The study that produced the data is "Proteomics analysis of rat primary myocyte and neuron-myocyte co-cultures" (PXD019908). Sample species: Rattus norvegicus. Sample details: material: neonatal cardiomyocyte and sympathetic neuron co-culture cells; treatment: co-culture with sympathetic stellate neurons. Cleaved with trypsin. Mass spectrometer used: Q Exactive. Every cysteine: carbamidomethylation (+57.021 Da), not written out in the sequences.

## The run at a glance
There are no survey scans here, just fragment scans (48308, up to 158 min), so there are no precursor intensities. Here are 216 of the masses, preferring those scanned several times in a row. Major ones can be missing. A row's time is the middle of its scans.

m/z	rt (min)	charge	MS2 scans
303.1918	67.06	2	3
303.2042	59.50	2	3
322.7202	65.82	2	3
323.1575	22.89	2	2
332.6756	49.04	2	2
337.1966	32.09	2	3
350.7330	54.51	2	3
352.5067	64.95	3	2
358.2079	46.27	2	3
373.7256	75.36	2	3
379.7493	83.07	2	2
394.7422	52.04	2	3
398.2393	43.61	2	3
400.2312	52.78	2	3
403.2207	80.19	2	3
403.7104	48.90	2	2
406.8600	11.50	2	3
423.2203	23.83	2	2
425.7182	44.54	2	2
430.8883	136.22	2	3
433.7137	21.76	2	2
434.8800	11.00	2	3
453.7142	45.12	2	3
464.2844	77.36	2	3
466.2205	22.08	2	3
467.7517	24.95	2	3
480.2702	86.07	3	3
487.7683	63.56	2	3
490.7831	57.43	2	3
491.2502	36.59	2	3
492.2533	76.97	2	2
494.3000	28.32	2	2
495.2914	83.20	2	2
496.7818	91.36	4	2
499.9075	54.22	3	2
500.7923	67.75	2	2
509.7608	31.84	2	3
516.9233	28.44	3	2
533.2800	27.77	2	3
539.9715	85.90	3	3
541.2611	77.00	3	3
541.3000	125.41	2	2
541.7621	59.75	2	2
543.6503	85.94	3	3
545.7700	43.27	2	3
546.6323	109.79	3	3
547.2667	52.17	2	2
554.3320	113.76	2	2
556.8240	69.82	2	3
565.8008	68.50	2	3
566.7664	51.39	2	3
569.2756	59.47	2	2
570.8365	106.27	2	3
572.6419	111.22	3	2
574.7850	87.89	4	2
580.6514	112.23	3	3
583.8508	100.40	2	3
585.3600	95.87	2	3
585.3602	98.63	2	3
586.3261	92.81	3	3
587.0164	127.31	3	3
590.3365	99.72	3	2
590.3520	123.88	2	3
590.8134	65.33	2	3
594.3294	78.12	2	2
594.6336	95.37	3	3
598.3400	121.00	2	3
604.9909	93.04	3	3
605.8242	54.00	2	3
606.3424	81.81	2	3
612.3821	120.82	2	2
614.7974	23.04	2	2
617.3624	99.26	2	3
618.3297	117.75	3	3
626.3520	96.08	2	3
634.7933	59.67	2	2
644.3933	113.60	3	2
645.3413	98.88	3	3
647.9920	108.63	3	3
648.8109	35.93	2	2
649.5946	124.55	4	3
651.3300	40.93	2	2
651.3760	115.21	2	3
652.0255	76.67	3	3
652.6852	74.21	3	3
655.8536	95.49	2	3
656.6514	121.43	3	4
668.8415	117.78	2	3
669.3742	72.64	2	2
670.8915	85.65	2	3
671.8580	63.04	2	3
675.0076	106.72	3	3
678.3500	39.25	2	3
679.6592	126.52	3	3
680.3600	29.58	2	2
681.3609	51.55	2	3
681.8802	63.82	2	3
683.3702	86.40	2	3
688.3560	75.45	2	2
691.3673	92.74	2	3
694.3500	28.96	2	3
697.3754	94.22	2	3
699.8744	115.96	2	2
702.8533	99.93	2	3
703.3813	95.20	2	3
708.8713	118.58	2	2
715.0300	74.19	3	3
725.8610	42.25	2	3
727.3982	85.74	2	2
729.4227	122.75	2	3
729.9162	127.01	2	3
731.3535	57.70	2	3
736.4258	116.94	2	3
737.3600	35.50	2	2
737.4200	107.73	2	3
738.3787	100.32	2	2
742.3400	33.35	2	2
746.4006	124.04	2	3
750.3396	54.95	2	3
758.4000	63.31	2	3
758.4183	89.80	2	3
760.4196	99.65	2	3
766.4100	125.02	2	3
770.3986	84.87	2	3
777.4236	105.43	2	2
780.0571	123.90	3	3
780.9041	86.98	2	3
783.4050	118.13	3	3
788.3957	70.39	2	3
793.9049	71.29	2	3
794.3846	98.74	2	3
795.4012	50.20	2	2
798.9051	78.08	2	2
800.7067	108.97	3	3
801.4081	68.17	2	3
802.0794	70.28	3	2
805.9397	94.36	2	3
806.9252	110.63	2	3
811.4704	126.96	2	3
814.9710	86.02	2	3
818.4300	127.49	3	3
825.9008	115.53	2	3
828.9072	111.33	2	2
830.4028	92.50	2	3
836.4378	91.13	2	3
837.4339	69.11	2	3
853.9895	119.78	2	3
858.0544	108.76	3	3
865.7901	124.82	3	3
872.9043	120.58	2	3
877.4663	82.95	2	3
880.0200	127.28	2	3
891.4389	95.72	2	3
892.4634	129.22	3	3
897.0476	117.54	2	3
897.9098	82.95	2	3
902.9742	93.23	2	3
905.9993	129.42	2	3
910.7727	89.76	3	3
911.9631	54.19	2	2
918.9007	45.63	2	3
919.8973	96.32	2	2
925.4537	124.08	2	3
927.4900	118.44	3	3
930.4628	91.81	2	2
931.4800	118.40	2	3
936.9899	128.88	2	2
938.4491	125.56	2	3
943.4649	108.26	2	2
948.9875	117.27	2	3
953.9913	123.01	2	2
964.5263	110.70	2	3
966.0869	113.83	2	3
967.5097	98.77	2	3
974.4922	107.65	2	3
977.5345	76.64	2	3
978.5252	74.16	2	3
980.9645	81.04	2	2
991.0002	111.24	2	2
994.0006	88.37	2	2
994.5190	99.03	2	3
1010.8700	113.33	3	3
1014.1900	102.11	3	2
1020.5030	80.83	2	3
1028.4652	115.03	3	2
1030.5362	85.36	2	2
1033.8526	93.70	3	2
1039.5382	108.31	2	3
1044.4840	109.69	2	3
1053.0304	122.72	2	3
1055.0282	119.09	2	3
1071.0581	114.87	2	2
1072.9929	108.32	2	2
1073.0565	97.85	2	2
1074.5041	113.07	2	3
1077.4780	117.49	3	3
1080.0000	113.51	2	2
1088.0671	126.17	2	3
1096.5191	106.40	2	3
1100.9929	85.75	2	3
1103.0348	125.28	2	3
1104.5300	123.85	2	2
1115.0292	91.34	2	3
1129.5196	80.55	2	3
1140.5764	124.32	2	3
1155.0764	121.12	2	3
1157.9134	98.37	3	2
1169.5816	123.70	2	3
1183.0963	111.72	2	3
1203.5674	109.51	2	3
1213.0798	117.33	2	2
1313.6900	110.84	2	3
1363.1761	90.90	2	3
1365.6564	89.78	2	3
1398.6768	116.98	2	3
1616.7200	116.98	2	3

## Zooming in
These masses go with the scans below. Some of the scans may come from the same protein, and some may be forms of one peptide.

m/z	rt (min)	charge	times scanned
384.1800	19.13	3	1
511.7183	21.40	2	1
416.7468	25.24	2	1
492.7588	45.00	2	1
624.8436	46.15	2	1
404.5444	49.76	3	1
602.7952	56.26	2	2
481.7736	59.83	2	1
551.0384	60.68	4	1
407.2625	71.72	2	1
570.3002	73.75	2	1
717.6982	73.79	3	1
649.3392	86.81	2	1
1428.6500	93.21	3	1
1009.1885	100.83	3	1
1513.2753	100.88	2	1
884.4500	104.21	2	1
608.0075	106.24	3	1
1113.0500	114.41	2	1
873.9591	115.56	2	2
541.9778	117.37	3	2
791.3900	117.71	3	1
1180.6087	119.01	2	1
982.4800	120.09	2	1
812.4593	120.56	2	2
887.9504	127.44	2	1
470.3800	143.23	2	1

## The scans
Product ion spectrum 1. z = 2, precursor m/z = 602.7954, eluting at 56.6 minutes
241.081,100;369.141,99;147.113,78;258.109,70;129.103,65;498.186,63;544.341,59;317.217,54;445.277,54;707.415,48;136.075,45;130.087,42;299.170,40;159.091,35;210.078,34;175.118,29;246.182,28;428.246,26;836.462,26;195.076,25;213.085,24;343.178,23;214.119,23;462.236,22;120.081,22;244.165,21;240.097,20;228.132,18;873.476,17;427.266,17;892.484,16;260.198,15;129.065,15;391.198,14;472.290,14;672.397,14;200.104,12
Fragment assignments:
129.10 → y1-H2O
130.09 → y1-NH3
136.08 → imm Y
147.11 → y1
200.10 → int. QA
213.09 → a2
240.10 → int. EQ-H2O
241.08 → b2
246.18 → y2
258.11 → int. EQ
299.17 → int. VQA
317.22 → y3
369.14 → b3
391.20 → int. YVQ
427.27 → y4-H2O
428.25 → y4-NH3
445.28 → y4
462.24 → int. YVQA
498.19 → b4
544.34 → y5
707.42 → y6
836.46 → y7
Possible identities:
1. (pyro)-QEQEYVQAVK - 0.99
Source protein: Annexin A1 (Anxa1, P07150)

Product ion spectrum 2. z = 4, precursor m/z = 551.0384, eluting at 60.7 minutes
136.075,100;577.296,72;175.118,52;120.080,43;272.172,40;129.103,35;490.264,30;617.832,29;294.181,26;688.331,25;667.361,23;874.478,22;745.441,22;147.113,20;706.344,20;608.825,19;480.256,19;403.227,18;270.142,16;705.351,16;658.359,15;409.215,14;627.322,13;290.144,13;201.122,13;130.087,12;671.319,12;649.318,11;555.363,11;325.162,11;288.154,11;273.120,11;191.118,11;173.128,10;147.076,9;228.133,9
Fragment assignments:
136.08 → imm Y
147.08 → a2
173.13 → int. SI-CO
175.12 → y1
201.12 → int. SI
270.14 → b3-H2O
273.12 → y2-NH3
288.15 → b3
290.14 → y2
325.16 → b6-NH3++
403.23 → y3
490.26 → y4
577.30 → y5
608.83 → b11-H2O++
617.83 → b11++
649.32 → b6-NH3
658.36 → b12-H2O++
667.36 → b12++
688.33 → y6-NH3
705.35 → y6
Possible identities:
1. SSILQHERPVSVYQSSIDR - 0.99
Source protein: Sorbin and SH3 domain-containing protein 2 (Sorbs2, O35413)

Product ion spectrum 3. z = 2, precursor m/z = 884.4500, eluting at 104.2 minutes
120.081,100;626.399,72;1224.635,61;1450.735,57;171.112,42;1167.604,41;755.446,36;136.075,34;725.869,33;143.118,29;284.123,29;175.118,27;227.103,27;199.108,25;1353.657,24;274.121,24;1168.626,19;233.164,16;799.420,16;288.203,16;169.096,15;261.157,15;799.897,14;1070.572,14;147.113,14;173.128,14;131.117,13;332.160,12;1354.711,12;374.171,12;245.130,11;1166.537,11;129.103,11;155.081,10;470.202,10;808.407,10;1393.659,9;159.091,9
Fragment assignments:
120.08 → imm F
143.12 → a2
155.08 → int. GP
159.09 → imm W
171.11 → b2
175.12 → y1
199.11 → int. PE-CO
227.10 → int. PE
245.13 → int. FP
284.12 → int. PEG
288.20 → y2
374.17 → int. FPE
470.20 → int. EGPW
626.40 → y5
725.87 → y12++
755.45 → y6
1070.57 → y8
1167.60 → y9
1224.64 → y10
1353.66 → y11
1450.74 → y12
Possible identities:
1. AVFPEGPWEEPLQLR - 0.90
Source protein: Arf-GAP with Rho-GAP domain, ANK repeat and PH domain-containing protein 1 (Arap1, A0A8I6AQA1)

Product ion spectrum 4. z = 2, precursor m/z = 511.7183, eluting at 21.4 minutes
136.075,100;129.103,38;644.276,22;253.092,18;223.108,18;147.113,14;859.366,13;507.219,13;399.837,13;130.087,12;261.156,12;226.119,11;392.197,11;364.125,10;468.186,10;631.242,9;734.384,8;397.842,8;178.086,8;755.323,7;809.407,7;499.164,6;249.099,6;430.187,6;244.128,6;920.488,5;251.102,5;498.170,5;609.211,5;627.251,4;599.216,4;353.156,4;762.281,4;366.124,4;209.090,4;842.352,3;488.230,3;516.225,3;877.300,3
Fragment assignments:
129.10 → y1-H2O
130.09 → y1-NH3
136.08 → imm Y
147.11 → y1
223.11 → a2
244.13 → y2-NH3
251.10 → b2
253.09 → int. HD
261.16 → y2
353.16 → int. SQH
392.20 → y3
430.19 → y7++
498.17 → int. HDMN
507.22 → y4
516.23 → b4
627.25 → y5-NH3
631.24 → b5
644.28 → y5
755.32 → y6-NH3
762.28 → b6
842.35 → y7-NH3
859.37 → y7
Possible identities:
1. YSQHDMNK - 0.90
Source protein: Annexin A1 (Anxa1, P07150)

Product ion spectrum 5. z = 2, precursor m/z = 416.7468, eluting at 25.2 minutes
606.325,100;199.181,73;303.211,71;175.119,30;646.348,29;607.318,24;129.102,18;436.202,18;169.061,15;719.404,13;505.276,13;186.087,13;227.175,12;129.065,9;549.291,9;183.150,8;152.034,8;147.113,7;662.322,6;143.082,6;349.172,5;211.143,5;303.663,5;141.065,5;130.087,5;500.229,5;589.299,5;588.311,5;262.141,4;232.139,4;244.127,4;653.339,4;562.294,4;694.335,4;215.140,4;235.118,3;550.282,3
Fragment assignments:
175.12 → y1
199.18 → a2
215.14 → int. IT
227.18 → b2
244.13 → int. DK
303.21 → y2
303.66 → y5++
505.28 → y4
588.31 → y5-H2O
589.30 → y5-NH3
606.33 → y5
719.40 → y6
Possible identities:
1. LITSDKR - 0.98
Source protein: Succinate--CoA ligase [ADP-forming] subunit beta, mitochondrial (Sucla2, F1LM47)

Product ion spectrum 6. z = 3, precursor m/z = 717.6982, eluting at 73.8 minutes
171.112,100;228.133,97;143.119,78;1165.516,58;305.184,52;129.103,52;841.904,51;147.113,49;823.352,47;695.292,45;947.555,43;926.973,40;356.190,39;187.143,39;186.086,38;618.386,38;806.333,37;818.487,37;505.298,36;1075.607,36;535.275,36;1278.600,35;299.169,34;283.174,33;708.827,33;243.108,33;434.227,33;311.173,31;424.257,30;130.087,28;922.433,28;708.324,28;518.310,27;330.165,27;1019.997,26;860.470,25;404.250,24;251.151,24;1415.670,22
Fragment assignments:
129.10 → y1-H2O
130.09 → y1-NH3
143.12 → a2
147.11 → y1
171.11 → b2
186.09 → int. GQ
228.13 → int. LN
243.11 → int. GQG
251.15 → int. IH
299.17 → b3
356.19 → b4
434.23 → y4
535.28 → y5
695.29 → y6
708.32 → y12++
708.83 → y12++ iso1
806.33 → y7-NH3
823.35 → y7
841.90 → y15++
922.43 → y8
926.97 → y17++
1165.52 → y10
1278.60 → y11
1415.67 → y12
Possible identities:
1. LGQGIGPIHLNEVQCTGTEK - 0.99
Source protein: Lysyl oxidase homolog 2 (Loxl2, B5DF27)

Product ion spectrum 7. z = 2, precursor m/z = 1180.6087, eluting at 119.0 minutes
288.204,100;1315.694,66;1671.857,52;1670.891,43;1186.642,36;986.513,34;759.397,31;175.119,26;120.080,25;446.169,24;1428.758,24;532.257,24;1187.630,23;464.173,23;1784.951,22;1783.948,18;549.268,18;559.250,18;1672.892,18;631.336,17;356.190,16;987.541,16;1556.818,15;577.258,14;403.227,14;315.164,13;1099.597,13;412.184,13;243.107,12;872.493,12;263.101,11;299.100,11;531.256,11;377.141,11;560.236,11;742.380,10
Fragment assignments:
120.08 → imm F
175.12 → y1
243.11 → int. NQ
263.10 → b2
288.20 → y2
315.16 → int. NSL
356.19 → int. INQ
377.14 → b3
403.23 → y3
446.17 → b4-H2O
464.17 → b4
559.25 → b5-H2O
560.24 → b5-NH3
577.26 → b5
631.34 → y5
742.38 → y6-NH3
759.40 → y6
872.49 → y7
986.51 → y8
1099.60 → y9
1186.64 → y10
1315.69 → y11
1428.76 → y12
1556.82 → y13
1670.89 → y14
1783.95 → y15
1784.95 → y15 iso1
Possible identities:
1. FDNSLINQIESLNIQVEDIR - 0.99
Source protein: Lysyl oxidase homolog 2 (Loxl2, B5DF27)

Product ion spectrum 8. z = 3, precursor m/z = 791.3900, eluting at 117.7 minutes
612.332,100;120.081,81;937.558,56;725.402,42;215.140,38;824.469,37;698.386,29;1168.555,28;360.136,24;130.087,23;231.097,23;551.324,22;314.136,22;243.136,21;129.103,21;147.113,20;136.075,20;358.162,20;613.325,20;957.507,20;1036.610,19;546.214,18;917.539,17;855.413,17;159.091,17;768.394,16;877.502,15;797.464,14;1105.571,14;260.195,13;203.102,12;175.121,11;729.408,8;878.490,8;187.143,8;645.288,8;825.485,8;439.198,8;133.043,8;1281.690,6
Fragment assignments:
120.08 → imm F
129.10 → y1-H2O
130.09 → y1-NH3
133.04 → imm C(cam)
136.08 → imm Y
147.11 → y1
203.10 → b2
260.20 → y2
314.14 → int. PTD
439.20 → int. FYQ
551.32 → y4
698.39 → y5
768.39 → b7
797.46 → y6
855.41 → b8
1168.56 → b11
Possible identities:
1. TTDTVHLSPTDVFCVFYQLK at M+1 - 0.90
Source protein: Proteasome assembly chaperone 1 (Psmg1, A6KPT1)

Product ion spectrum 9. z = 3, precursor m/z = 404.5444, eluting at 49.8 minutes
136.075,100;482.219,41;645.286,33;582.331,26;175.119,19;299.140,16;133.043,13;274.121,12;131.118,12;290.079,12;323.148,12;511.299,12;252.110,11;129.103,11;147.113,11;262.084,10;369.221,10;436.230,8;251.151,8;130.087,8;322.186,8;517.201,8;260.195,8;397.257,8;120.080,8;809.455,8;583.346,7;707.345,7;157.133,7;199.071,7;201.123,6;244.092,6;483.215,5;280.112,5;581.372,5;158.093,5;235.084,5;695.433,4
Fragment assignments:
129.10 → y1-H2O
130.09 → y1-NH3
133.04 → imm C(cam)
147.11 → y1
260.20 → y2
274.12 → b2
323.15 → int. ANH
397.26 → y3
436.23 → int. IANH
511.30 → y4
517.20 → b4
582.33 → y5
695.43 → y6
809.46 → y7
Possible identities:
1. LCENIANHLK - 0.99
Source protein: Catalase (Cat, P04762)

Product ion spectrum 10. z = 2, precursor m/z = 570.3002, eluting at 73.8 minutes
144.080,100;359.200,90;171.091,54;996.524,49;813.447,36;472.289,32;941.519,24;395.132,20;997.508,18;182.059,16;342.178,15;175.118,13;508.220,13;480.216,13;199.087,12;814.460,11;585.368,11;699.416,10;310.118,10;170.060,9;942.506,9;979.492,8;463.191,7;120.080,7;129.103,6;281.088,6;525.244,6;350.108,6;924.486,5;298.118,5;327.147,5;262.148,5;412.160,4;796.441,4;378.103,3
Fragment assignments:
120.08 → imm F
175.12 → y1
262.15 → y2
342.18 → y3-NH3
359.20 → y3
472.29 → y4
Possible identities:
1. KNFFMIPSR - 0.45
Source protein: RCG48748 (rCG_48748, A6IG83), if the peptide is right

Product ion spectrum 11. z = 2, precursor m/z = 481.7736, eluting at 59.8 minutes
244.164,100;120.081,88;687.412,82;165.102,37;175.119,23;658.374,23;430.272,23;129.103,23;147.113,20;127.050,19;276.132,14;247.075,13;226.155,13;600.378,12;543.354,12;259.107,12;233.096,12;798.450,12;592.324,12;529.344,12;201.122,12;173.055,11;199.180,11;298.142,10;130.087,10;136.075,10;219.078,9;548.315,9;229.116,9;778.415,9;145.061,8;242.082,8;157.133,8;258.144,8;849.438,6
Fragment assignments:
120.08 → imm F
175.12 → y1
258.14 → int. SAV
259.11 → b2-NH3
276.13 → b2
430.27 → y4
529.34 → y5
600.38 → y6
687.41 → y7
798.45 → y8-NH3
Possible identities:
1. FQSAVAALR - 0.99
Source protein: Serine hydroxymethyltransferase (Shmt1, Q6TXG7)

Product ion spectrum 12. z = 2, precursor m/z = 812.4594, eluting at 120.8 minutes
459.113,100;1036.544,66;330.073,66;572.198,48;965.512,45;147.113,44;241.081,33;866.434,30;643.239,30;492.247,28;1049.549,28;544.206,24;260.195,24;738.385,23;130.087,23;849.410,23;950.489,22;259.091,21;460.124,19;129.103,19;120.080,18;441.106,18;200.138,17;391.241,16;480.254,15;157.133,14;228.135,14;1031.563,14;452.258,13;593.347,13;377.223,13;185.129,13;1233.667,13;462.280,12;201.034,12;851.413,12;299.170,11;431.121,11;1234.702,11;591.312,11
Fragment assignments:
129.10 → y1-H2O
130.09 → y1-NH3
147.11 → y1
157.13 → a2
185.13 → b2
260.20 → y2
391.24 → y3
452.26 → a5
462.28 → y4
480.25 → b5
593.35 → b6
851.41 → b8
950.49 → b9
1031.56 → y9
1049.55 → b10
1233.67 → b12
Possible identities:
1. ALTGHLEEVVLAMLK - 0.99
Source protein: Annexin A1 (Anxa1, P07150)

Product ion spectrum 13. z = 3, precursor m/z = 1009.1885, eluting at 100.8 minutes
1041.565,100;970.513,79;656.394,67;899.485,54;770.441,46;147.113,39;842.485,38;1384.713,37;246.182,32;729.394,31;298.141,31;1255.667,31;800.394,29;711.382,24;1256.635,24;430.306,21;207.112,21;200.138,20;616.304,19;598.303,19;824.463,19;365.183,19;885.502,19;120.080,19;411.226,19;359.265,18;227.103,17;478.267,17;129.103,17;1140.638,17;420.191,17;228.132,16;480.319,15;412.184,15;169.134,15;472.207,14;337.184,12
Fragment assignments:
120.08 → imm F
129.10 → y1-H2O
147.11 → y1
207.11 → a2
227.10 → int. PE
246.18 → y2
298.14 → int. PEA
359.27 → y3
411.23 → int. PEAI
412.18 → int. AENP
420.19 → b4
430.31 → y4
472.21 → int. NIED
480.32 → int. PVLIG
598.30 → b6-H2O
616.30 → b6
656.39 → y6
711.38 → b7-H2O
729.39 → b7
770.44 → y7
824.46 → b8-H2O
842.49 → b8
899.49 → b9
970.51 → y9
1041.57 → y10
1140.64 → y11
1255.67 → y12
1384.71 → y13
Possible identities:
1. SFQGPVLIGSSQGGVNIEDVAAENPEAIVK - 0.99
Source protein: Succinate--CoA ligase [ADP-forming] subunit beta, mitochondrial (Sucla2, F1LM47)

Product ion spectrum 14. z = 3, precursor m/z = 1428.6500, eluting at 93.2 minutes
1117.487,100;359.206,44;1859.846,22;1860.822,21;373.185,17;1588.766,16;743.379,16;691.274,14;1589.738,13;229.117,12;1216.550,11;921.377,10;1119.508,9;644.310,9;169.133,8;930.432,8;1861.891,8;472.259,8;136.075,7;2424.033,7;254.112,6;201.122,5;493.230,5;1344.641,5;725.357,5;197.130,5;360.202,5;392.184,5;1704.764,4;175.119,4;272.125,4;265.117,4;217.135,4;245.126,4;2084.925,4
Fragment assignments: no assignments
Possible identities: unassigned

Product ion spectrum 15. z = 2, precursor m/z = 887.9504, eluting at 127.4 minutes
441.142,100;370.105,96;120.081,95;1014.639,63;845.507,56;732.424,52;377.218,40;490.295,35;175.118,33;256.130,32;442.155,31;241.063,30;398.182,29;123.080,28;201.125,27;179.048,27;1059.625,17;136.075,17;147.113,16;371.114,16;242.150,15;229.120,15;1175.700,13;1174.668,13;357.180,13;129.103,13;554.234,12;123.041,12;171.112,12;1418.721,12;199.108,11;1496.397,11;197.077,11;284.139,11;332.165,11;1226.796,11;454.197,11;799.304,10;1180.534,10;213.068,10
Fragment assignments:
171.11 → a2
175.12 → y1
199.11 → b2
256.13 → b3
357.18 → b4
377.22 → y3
454.20 → b5-H2O
490.30 → y4
732.42 → y6
799.30 → b8-H2O
845.51 → y7
1059.63 → y9
1174.67 → y10
1418.72 → y12
Possible identities:
1. (fo)-GLGTDEDTLIEILTTR - 0.85
Source protein: Annexin A1 (Anxa1, P07150)

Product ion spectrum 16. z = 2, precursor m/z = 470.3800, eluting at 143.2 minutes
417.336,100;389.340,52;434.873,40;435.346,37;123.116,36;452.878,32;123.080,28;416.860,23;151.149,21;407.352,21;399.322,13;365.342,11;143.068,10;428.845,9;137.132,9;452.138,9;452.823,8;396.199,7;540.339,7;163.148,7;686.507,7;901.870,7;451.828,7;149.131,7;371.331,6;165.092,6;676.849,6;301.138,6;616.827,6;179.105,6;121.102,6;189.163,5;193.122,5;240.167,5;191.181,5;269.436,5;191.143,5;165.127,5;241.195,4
Fragment assignments: no assignments
Possible identities: unassigned

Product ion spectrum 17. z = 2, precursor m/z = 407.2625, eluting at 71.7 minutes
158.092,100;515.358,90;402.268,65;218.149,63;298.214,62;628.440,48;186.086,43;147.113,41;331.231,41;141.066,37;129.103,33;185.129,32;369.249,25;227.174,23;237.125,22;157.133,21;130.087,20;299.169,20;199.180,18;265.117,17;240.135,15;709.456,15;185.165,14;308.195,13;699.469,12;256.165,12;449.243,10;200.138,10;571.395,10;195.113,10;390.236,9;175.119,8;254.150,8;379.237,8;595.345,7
Fragment assignments:
129.10 → y1-H2O
130.09 → y1-NH3
147.11 → y1
157.13 → int. AL-CO
158.09 → a2
185.13 → int. AL
186.09 → b2
199.18 → int. LL-CO
200.14 → y2-H2O
218.15 → y2
227.17 → int. LL
256.17 → int. ALA
299.17 → b3
331.23 → y3
369.25 → int. ALLA
402.27 → y4
515.36 → y5
628.44 → y6
699.47 → y7
Possible identities:
1. NALLALAK - 0.99
Source protein: Annexin A1 (Anxa1, P07150)

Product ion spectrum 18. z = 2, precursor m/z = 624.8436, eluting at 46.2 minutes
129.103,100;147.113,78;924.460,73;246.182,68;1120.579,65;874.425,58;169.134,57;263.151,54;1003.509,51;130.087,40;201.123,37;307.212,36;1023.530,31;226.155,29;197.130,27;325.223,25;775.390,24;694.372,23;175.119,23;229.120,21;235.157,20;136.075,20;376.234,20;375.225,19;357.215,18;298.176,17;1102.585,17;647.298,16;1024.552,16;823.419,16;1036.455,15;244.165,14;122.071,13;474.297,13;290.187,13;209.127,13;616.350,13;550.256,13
Fragment assignments:
129.10 → y1-H2O
130.09 → y1-NH3
136.08 → imm Y
147.11 → y1
169.13 → int. PV-CO
197.13 → int. PV
201.12 → int. VT
209.13 → b2-NH3
226.16 → b2
229.12 → int. VE
246.18 → y2
298.18 → int. PVT
307.21 → b3-H2O
325.22 → b3
357.22 → y3-H2O
375.23 → y3
474.30 → y4
694.37 → y6
775.39 → b7
823.42 → y7
924.46 → y8
1003.51 → b9
1023.53 → y9
1102.59 → b10
1120.58 → y10
Possible identities:
1. KPVTEGYVEVK - 0.99
Source protein: Lysyl oxidase homolog 2 (Loxl2, B5DF27)

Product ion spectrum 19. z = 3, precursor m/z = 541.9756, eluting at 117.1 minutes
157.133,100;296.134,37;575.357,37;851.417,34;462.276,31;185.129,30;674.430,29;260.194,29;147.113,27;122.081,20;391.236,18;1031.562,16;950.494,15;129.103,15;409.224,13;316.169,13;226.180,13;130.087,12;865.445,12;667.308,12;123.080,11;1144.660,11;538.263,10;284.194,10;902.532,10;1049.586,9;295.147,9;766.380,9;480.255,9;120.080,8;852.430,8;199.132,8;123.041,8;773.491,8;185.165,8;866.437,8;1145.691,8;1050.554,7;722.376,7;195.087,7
Same neutral mass as scan 12, in a different charge state, but 4 min earlier. The peaks in common include that scan's b5, b8, b9, y1, y2, y3, y4 and y9.
Fragment assignments:
129.10 → y1-H2O
130.09 → y1-NH3
147.11 → y1
157.13 → a2
185.13 → b2
195.09 → int. GH
260.19 → y2
284.19 → int. VLA
296.13 → int. TGH
316.17 → int. LAM
391.24 → y3
462.28 → y4
480.26 → b5
575.36 → y5
674.43 → y6
722.38 → b7
773.49 → y7
851.42 → b8
902.53 → y8
950.49 → b9
1031.56 → y9
1144.66 → y10
Possible identities:
1. ALTGHLEEVVLAMLK - 0.99
Source protein: Annexin A1 (Anxa1, P07150)

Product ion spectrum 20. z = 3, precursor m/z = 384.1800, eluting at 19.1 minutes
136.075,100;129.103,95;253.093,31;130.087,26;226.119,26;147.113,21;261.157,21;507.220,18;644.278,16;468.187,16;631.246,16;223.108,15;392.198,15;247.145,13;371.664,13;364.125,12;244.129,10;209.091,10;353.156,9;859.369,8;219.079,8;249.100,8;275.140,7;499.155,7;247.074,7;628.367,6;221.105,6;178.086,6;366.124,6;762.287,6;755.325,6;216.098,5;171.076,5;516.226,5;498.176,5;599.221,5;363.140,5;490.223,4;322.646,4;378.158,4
Compared with scan 4, the neutral mass is about 128.10 Da heavier. Recurring here: scan 4's y1, y2, y3, y4, y5 and y7.
Fragment assignments:
129.10 → y1-H2O
130.09 → y1-NH3
136.08 → imm Y
147.11 → y1
216.10 → int. SQ
219.08 → int. DM-CO
244.13 → y2-NH3
247.07 → int. DM
253.09 → int. HD
261.16 → y2
275.14 → b2-NH3
322.65 → y5++
353.16 → int. SQH
371.66 → b6-NH3++
378.16 → y6-NH3++
392.20 → y3
468.19 → int. SQHD
498.18 → int. HDMN
507.22 → y4
644.28 → y5
755.33 → y6-NH3
859.37 → y7
Possible identities:
1. KYSQHDMNK - 0.99
Source protein: Annexin A1 (Anxa1, P07150)

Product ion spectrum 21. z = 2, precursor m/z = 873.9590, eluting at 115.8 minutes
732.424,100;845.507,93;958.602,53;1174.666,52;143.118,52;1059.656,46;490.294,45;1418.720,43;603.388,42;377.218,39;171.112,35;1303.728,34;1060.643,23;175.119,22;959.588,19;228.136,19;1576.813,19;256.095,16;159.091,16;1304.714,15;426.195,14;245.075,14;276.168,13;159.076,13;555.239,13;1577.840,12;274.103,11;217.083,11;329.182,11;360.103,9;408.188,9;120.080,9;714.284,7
Compared with scan 15, the neutral mass is about 27.98 Da lighter. The peaks in common include scan 15's y1, y3, y4, y6, y7, y10 and y12.
Fragment assignments:
143.12 → a2
159.08 → int. GT
171.11 → b2
175.12 → y1
217.08 → int. TD
228.14 → b3
245.08 → int. DE
256.10 → int. GTD-H2O
274.10 → int. GTD
276.17 → y2
329.18 → b4
360.10 → int. DED
377.22 → y3
426.20 → b5-H2O
490.29 → y4
555.24 → b6-H2O
603.39 → y5
732.42 → y6
845.51 → y7
958.60 → y8
1059.66 → y9
1174.67 → y10
1303.73 → y11
1418.72 → y12
1576.81 → y14
Possible identities:
1. GLGTDEDTLIEILTTR - 0.99
Source protein: Annexin A1 (Anxa1, P07150)

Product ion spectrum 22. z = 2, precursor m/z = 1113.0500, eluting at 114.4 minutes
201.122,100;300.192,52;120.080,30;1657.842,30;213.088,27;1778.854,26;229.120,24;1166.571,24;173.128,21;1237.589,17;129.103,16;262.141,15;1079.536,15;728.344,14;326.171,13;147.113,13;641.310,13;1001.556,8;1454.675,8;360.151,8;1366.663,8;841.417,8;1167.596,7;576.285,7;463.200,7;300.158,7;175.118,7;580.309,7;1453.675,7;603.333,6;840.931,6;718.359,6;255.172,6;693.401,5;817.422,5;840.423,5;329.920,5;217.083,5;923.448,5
Fragment assignments:
120.08 → imm F
129.10 → y1-H2O
147.11 → y1
173.13 → a2
201.12 → b2
213.09 → int. PD
217.08 → int. SE
229.12 → int. DL
300.19 → b3
326.17 → int. PDL
580.31 → y5
693.40 → y6
923.45 → y8
1079.54 → y10
1166.57 → y11
1237.59 → y12
1366.66 → y13
1453.68 → y14
1454.68 → y14 iso1
1778.85 → y17
Possible identities:
1. SLVFPDLSEASGVDDLFQSAK - 0.99
Source protein: WASH complex subunit 2 (Washc2, Q80X08)

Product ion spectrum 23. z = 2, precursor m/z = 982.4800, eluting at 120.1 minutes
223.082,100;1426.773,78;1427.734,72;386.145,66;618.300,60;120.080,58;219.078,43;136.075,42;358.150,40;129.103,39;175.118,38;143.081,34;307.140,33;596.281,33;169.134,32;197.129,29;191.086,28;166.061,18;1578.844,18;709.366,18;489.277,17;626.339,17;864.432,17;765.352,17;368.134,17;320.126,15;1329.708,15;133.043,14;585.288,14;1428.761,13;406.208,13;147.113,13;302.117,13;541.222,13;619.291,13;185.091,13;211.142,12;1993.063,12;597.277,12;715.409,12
Fragment assignments:
120.08 → imm F
129.10 → y1-H2O
133.04 → imm C(cam)
136.08 → imm Y
147.11 → y1
166.06 → b1
211.14 → int. PL
223.08 → b2
307.14 → y2
358.15 → a3
368.13 → b3-H2O
386.15 → b3
406.21 → y3
596.28 → b5
618.30 → y5
619.29 → y10-H2O++
709.37 → b6
765.35 → y6
864.43 → y7
1578.84 → y13
Possible identities:
1. (fo)-HGYPLILYDVFPDVCK - 0.80
Source protein: 3-hydroxyisobutyrate dehydrogenase, mitochondrial (Hibadh, P29266), if the peptide is right

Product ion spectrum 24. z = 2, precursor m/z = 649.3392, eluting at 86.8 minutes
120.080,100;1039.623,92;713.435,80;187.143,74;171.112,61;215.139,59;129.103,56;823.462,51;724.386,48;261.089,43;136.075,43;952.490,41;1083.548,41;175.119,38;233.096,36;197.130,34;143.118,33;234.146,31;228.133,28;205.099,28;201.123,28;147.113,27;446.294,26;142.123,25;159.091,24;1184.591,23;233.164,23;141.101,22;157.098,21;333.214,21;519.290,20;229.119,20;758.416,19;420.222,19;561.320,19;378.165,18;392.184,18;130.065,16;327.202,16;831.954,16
Fragment assignments:
129.10 → y1-H2O
136.08 → imm Y
147.11 → y1
187.14 → a2
197.13 → b2-H2O
215.14 → b2
234.15 → y2
333.21 → y3
378.17 → int. VYD
392.18 → int. EVY
446.29 → y4
561.32 → y5
724.39 → y6
823.46 → y7
952.49 → y8
1083.55 → y9
1184.59 → y10
Possible identities:
1. ITMEVYDLVSK - 0.99
Source protein: CD48 antigen (Cd48, P10252)

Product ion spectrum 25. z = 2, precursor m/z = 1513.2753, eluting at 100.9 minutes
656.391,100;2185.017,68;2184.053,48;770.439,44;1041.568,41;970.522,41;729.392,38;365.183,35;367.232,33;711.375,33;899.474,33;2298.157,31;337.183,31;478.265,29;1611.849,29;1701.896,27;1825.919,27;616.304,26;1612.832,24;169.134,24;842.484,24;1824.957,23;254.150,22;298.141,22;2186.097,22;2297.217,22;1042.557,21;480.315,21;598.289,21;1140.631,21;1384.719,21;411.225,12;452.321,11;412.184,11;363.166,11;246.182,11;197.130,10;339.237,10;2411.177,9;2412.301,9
The same neutral mass as scan 13, at another charge and at about the same time. Recurring here: scan 13's b8, y2, y6, y7, y9, y10, y11 and y13.
Fragment assignments:
169.13 → int. PV-CO
197.13 → int. PV
246.18 → y2
254.15 → int. GPV
298.14 → int. PEA
363.17 → b3
367.23 → int. GPVL
411.23 → int. PEAI
412.18 → int. AENP
480.32 → int. PVLIG
598.29 → b6-H2O
616.30 → b6
656.39 → y6
711.38 → b7-H2O
729.39 → b7
770.44 → y7
842.48 → b8
899.47 → y8
970.52 → y9
1041.57 → y10
1140.63 → y11
1384.72 → y13
1611.85 → y15
1824.96 → y18
2184.05 → y22
Possible identities:
1. SFQGPVLIGSSQGGVNIEDVAAENPEAIVK - 0.90
Source protein: Succinate--CoA ligase [ADP-forming] subunit beta, mitochondrial (Sucla2, F1LM47)

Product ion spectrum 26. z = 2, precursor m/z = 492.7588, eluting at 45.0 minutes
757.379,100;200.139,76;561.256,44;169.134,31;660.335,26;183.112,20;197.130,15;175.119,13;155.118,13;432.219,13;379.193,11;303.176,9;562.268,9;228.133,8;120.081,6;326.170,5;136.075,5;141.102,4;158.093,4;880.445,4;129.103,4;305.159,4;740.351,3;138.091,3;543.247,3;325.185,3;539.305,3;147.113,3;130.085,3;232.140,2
Fragment assignments:
158.09 → y1-NH3
169.13 → int. PV-CO
175.12 → y1
197.13 → int. PV
200.14 → a2
228.13 → b2
232.14 → y2
303.18 → y3
325.19 → b3
326.17 → int. PVE
379.19 → y7++
432.22 → y4
543.25 → y5-H2O
561.26 → y5
660.34 → y6
740.35 → y7-NH3
757.38 → y7
Possible identities:
1. NLPVEEAGR - 0.99
Source protein: Catalase (Cat, P04762)

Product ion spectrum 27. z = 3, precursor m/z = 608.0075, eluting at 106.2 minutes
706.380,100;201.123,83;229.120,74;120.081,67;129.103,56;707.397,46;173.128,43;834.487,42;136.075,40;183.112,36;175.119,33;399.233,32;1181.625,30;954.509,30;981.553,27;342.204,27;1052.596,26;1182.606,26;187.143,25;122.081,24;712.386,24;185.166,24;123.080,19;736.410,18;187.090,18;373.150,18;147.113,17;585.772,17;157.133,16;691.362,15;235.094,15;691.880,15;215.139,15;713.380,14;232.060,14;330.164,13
Fragment assignments:
120.08 → imm F
175.12 → y1
201.12 → a2
229.12 → b2
330.16 → int. TVE
342.20 → b3
706.38 → y6
834.49 → y7
981.55 → y8
1052.60 → y9
1181.63 → y10
Possible identities:
1. LDLVTVEAFKPIFSSR - 0.99
Source protein: Proteasome assembly chaperone 1 (Psmg1, A6KPT1)

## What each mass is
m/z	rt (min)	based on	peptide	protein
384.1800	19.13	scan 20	KYSQHDMNK	Anxa1
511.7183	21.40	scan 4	YSQHDMNK	Anxa1
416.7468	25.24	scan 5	LITSDKR	Sucla2
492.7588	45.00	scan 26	NLPVEEAGR	Cat
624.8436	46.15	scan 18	KPVTEGYVEVK	Loxl2
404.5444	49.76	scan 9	LCENIANHLK	Cat
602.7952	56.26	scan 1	(pyro)-QEQEYVQAVK	Anxa1
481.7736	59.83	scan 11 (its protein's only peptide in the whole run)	FQSAVAALR	Shmt1 (rests on one peptide)
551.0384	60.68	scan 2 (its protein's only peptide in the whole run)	SSILQHERPVSVYQSSIDR	Sorbs2 (rests on one peptide)
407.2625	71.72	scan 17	NALLALAK	Anxa1
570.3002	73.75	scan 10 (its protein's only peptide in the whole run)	KNFFMIPSR (only a guess)	RCG48748 (A6IG83), if the peptide is right (rests on one peptide)
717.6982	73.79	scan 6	LGQGIGPIHLNEVQCTGTEK	Loxl2
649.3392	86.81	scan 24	ITMEVYDLVSK	Cd48
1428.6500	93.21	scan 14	unknown	-
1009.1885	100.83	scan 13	SFQGPVLIGSSQGGVNIEDVAAENPEAIVK	Sucla2
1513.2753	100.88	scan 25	SFQGPVLIGSSQGGVNIEDVAAENPEAIVK	Sucla2
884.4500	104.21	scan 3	AVFPEGPWEEPLQLR	Arap1
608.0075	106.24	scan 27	LDLVTVEAFKPIFSSR	Psmg1
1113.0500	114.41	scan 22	SLVFPDLSEASGVDDLFQSAK	Washc2
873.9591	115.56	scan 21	GLGTDEDTLIEILTTR	Anxa1
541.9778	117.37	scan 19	ALTGHLEEVVLAMLK	Anxa1
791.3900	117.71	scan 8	TTDTVHLSPTDVFCVFYQLK at M+1	Psmg1
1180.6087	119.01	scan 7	FDNSLINQIESLNIQVEDIR	Loxl2
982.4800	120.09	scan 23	(fo)-HGYPLILYDVFPDVCK (uncertain)	Hibadh, if the peptide is right
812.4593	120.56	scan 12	ALTGHLEEVVLAMLK	Anxa1
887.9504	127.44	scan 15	(fo)-GLGTDEDTLIEILTTR	Anxa1
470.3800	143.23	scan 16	unknown	-

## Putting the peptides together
- Scans 1, 4, 12, 15, 17, 19, 20 and 21: 6 peptides of Annexin A1 (Anxa1, P07150). These scans cover residues 17-26, 99-113, 129-144, 178-185 and 242-250 of its 346 residues.
- Scans 5, 13 and 25: 2 peptides of Succinate--CoA ligase [ADP-forming] subunit beta, mitochondrial (Sucla2, F1LM47). These scans cover residues 161-190 and 348-354 of its 448 residues.
- Scans 6, 7 and 18: 3 peptides of Lysyl oxidase homolog 2 (Loxl2, B5DF27). These scans cover residues 171-190, 202-212 and 384-403 of its 776 residues.
- Scans 8 and 27: 2 peptides of Proteasome assembly chaperone 1 (Psmg1, A6KPT1). These scans cover residues 109-128 and 243-258 of its 289 residues.
- Scans 9 and 26: 2 peptides of Catalase (Cat, P04762). These scans cover residues 244-252 and 459-468 of its 527 residues.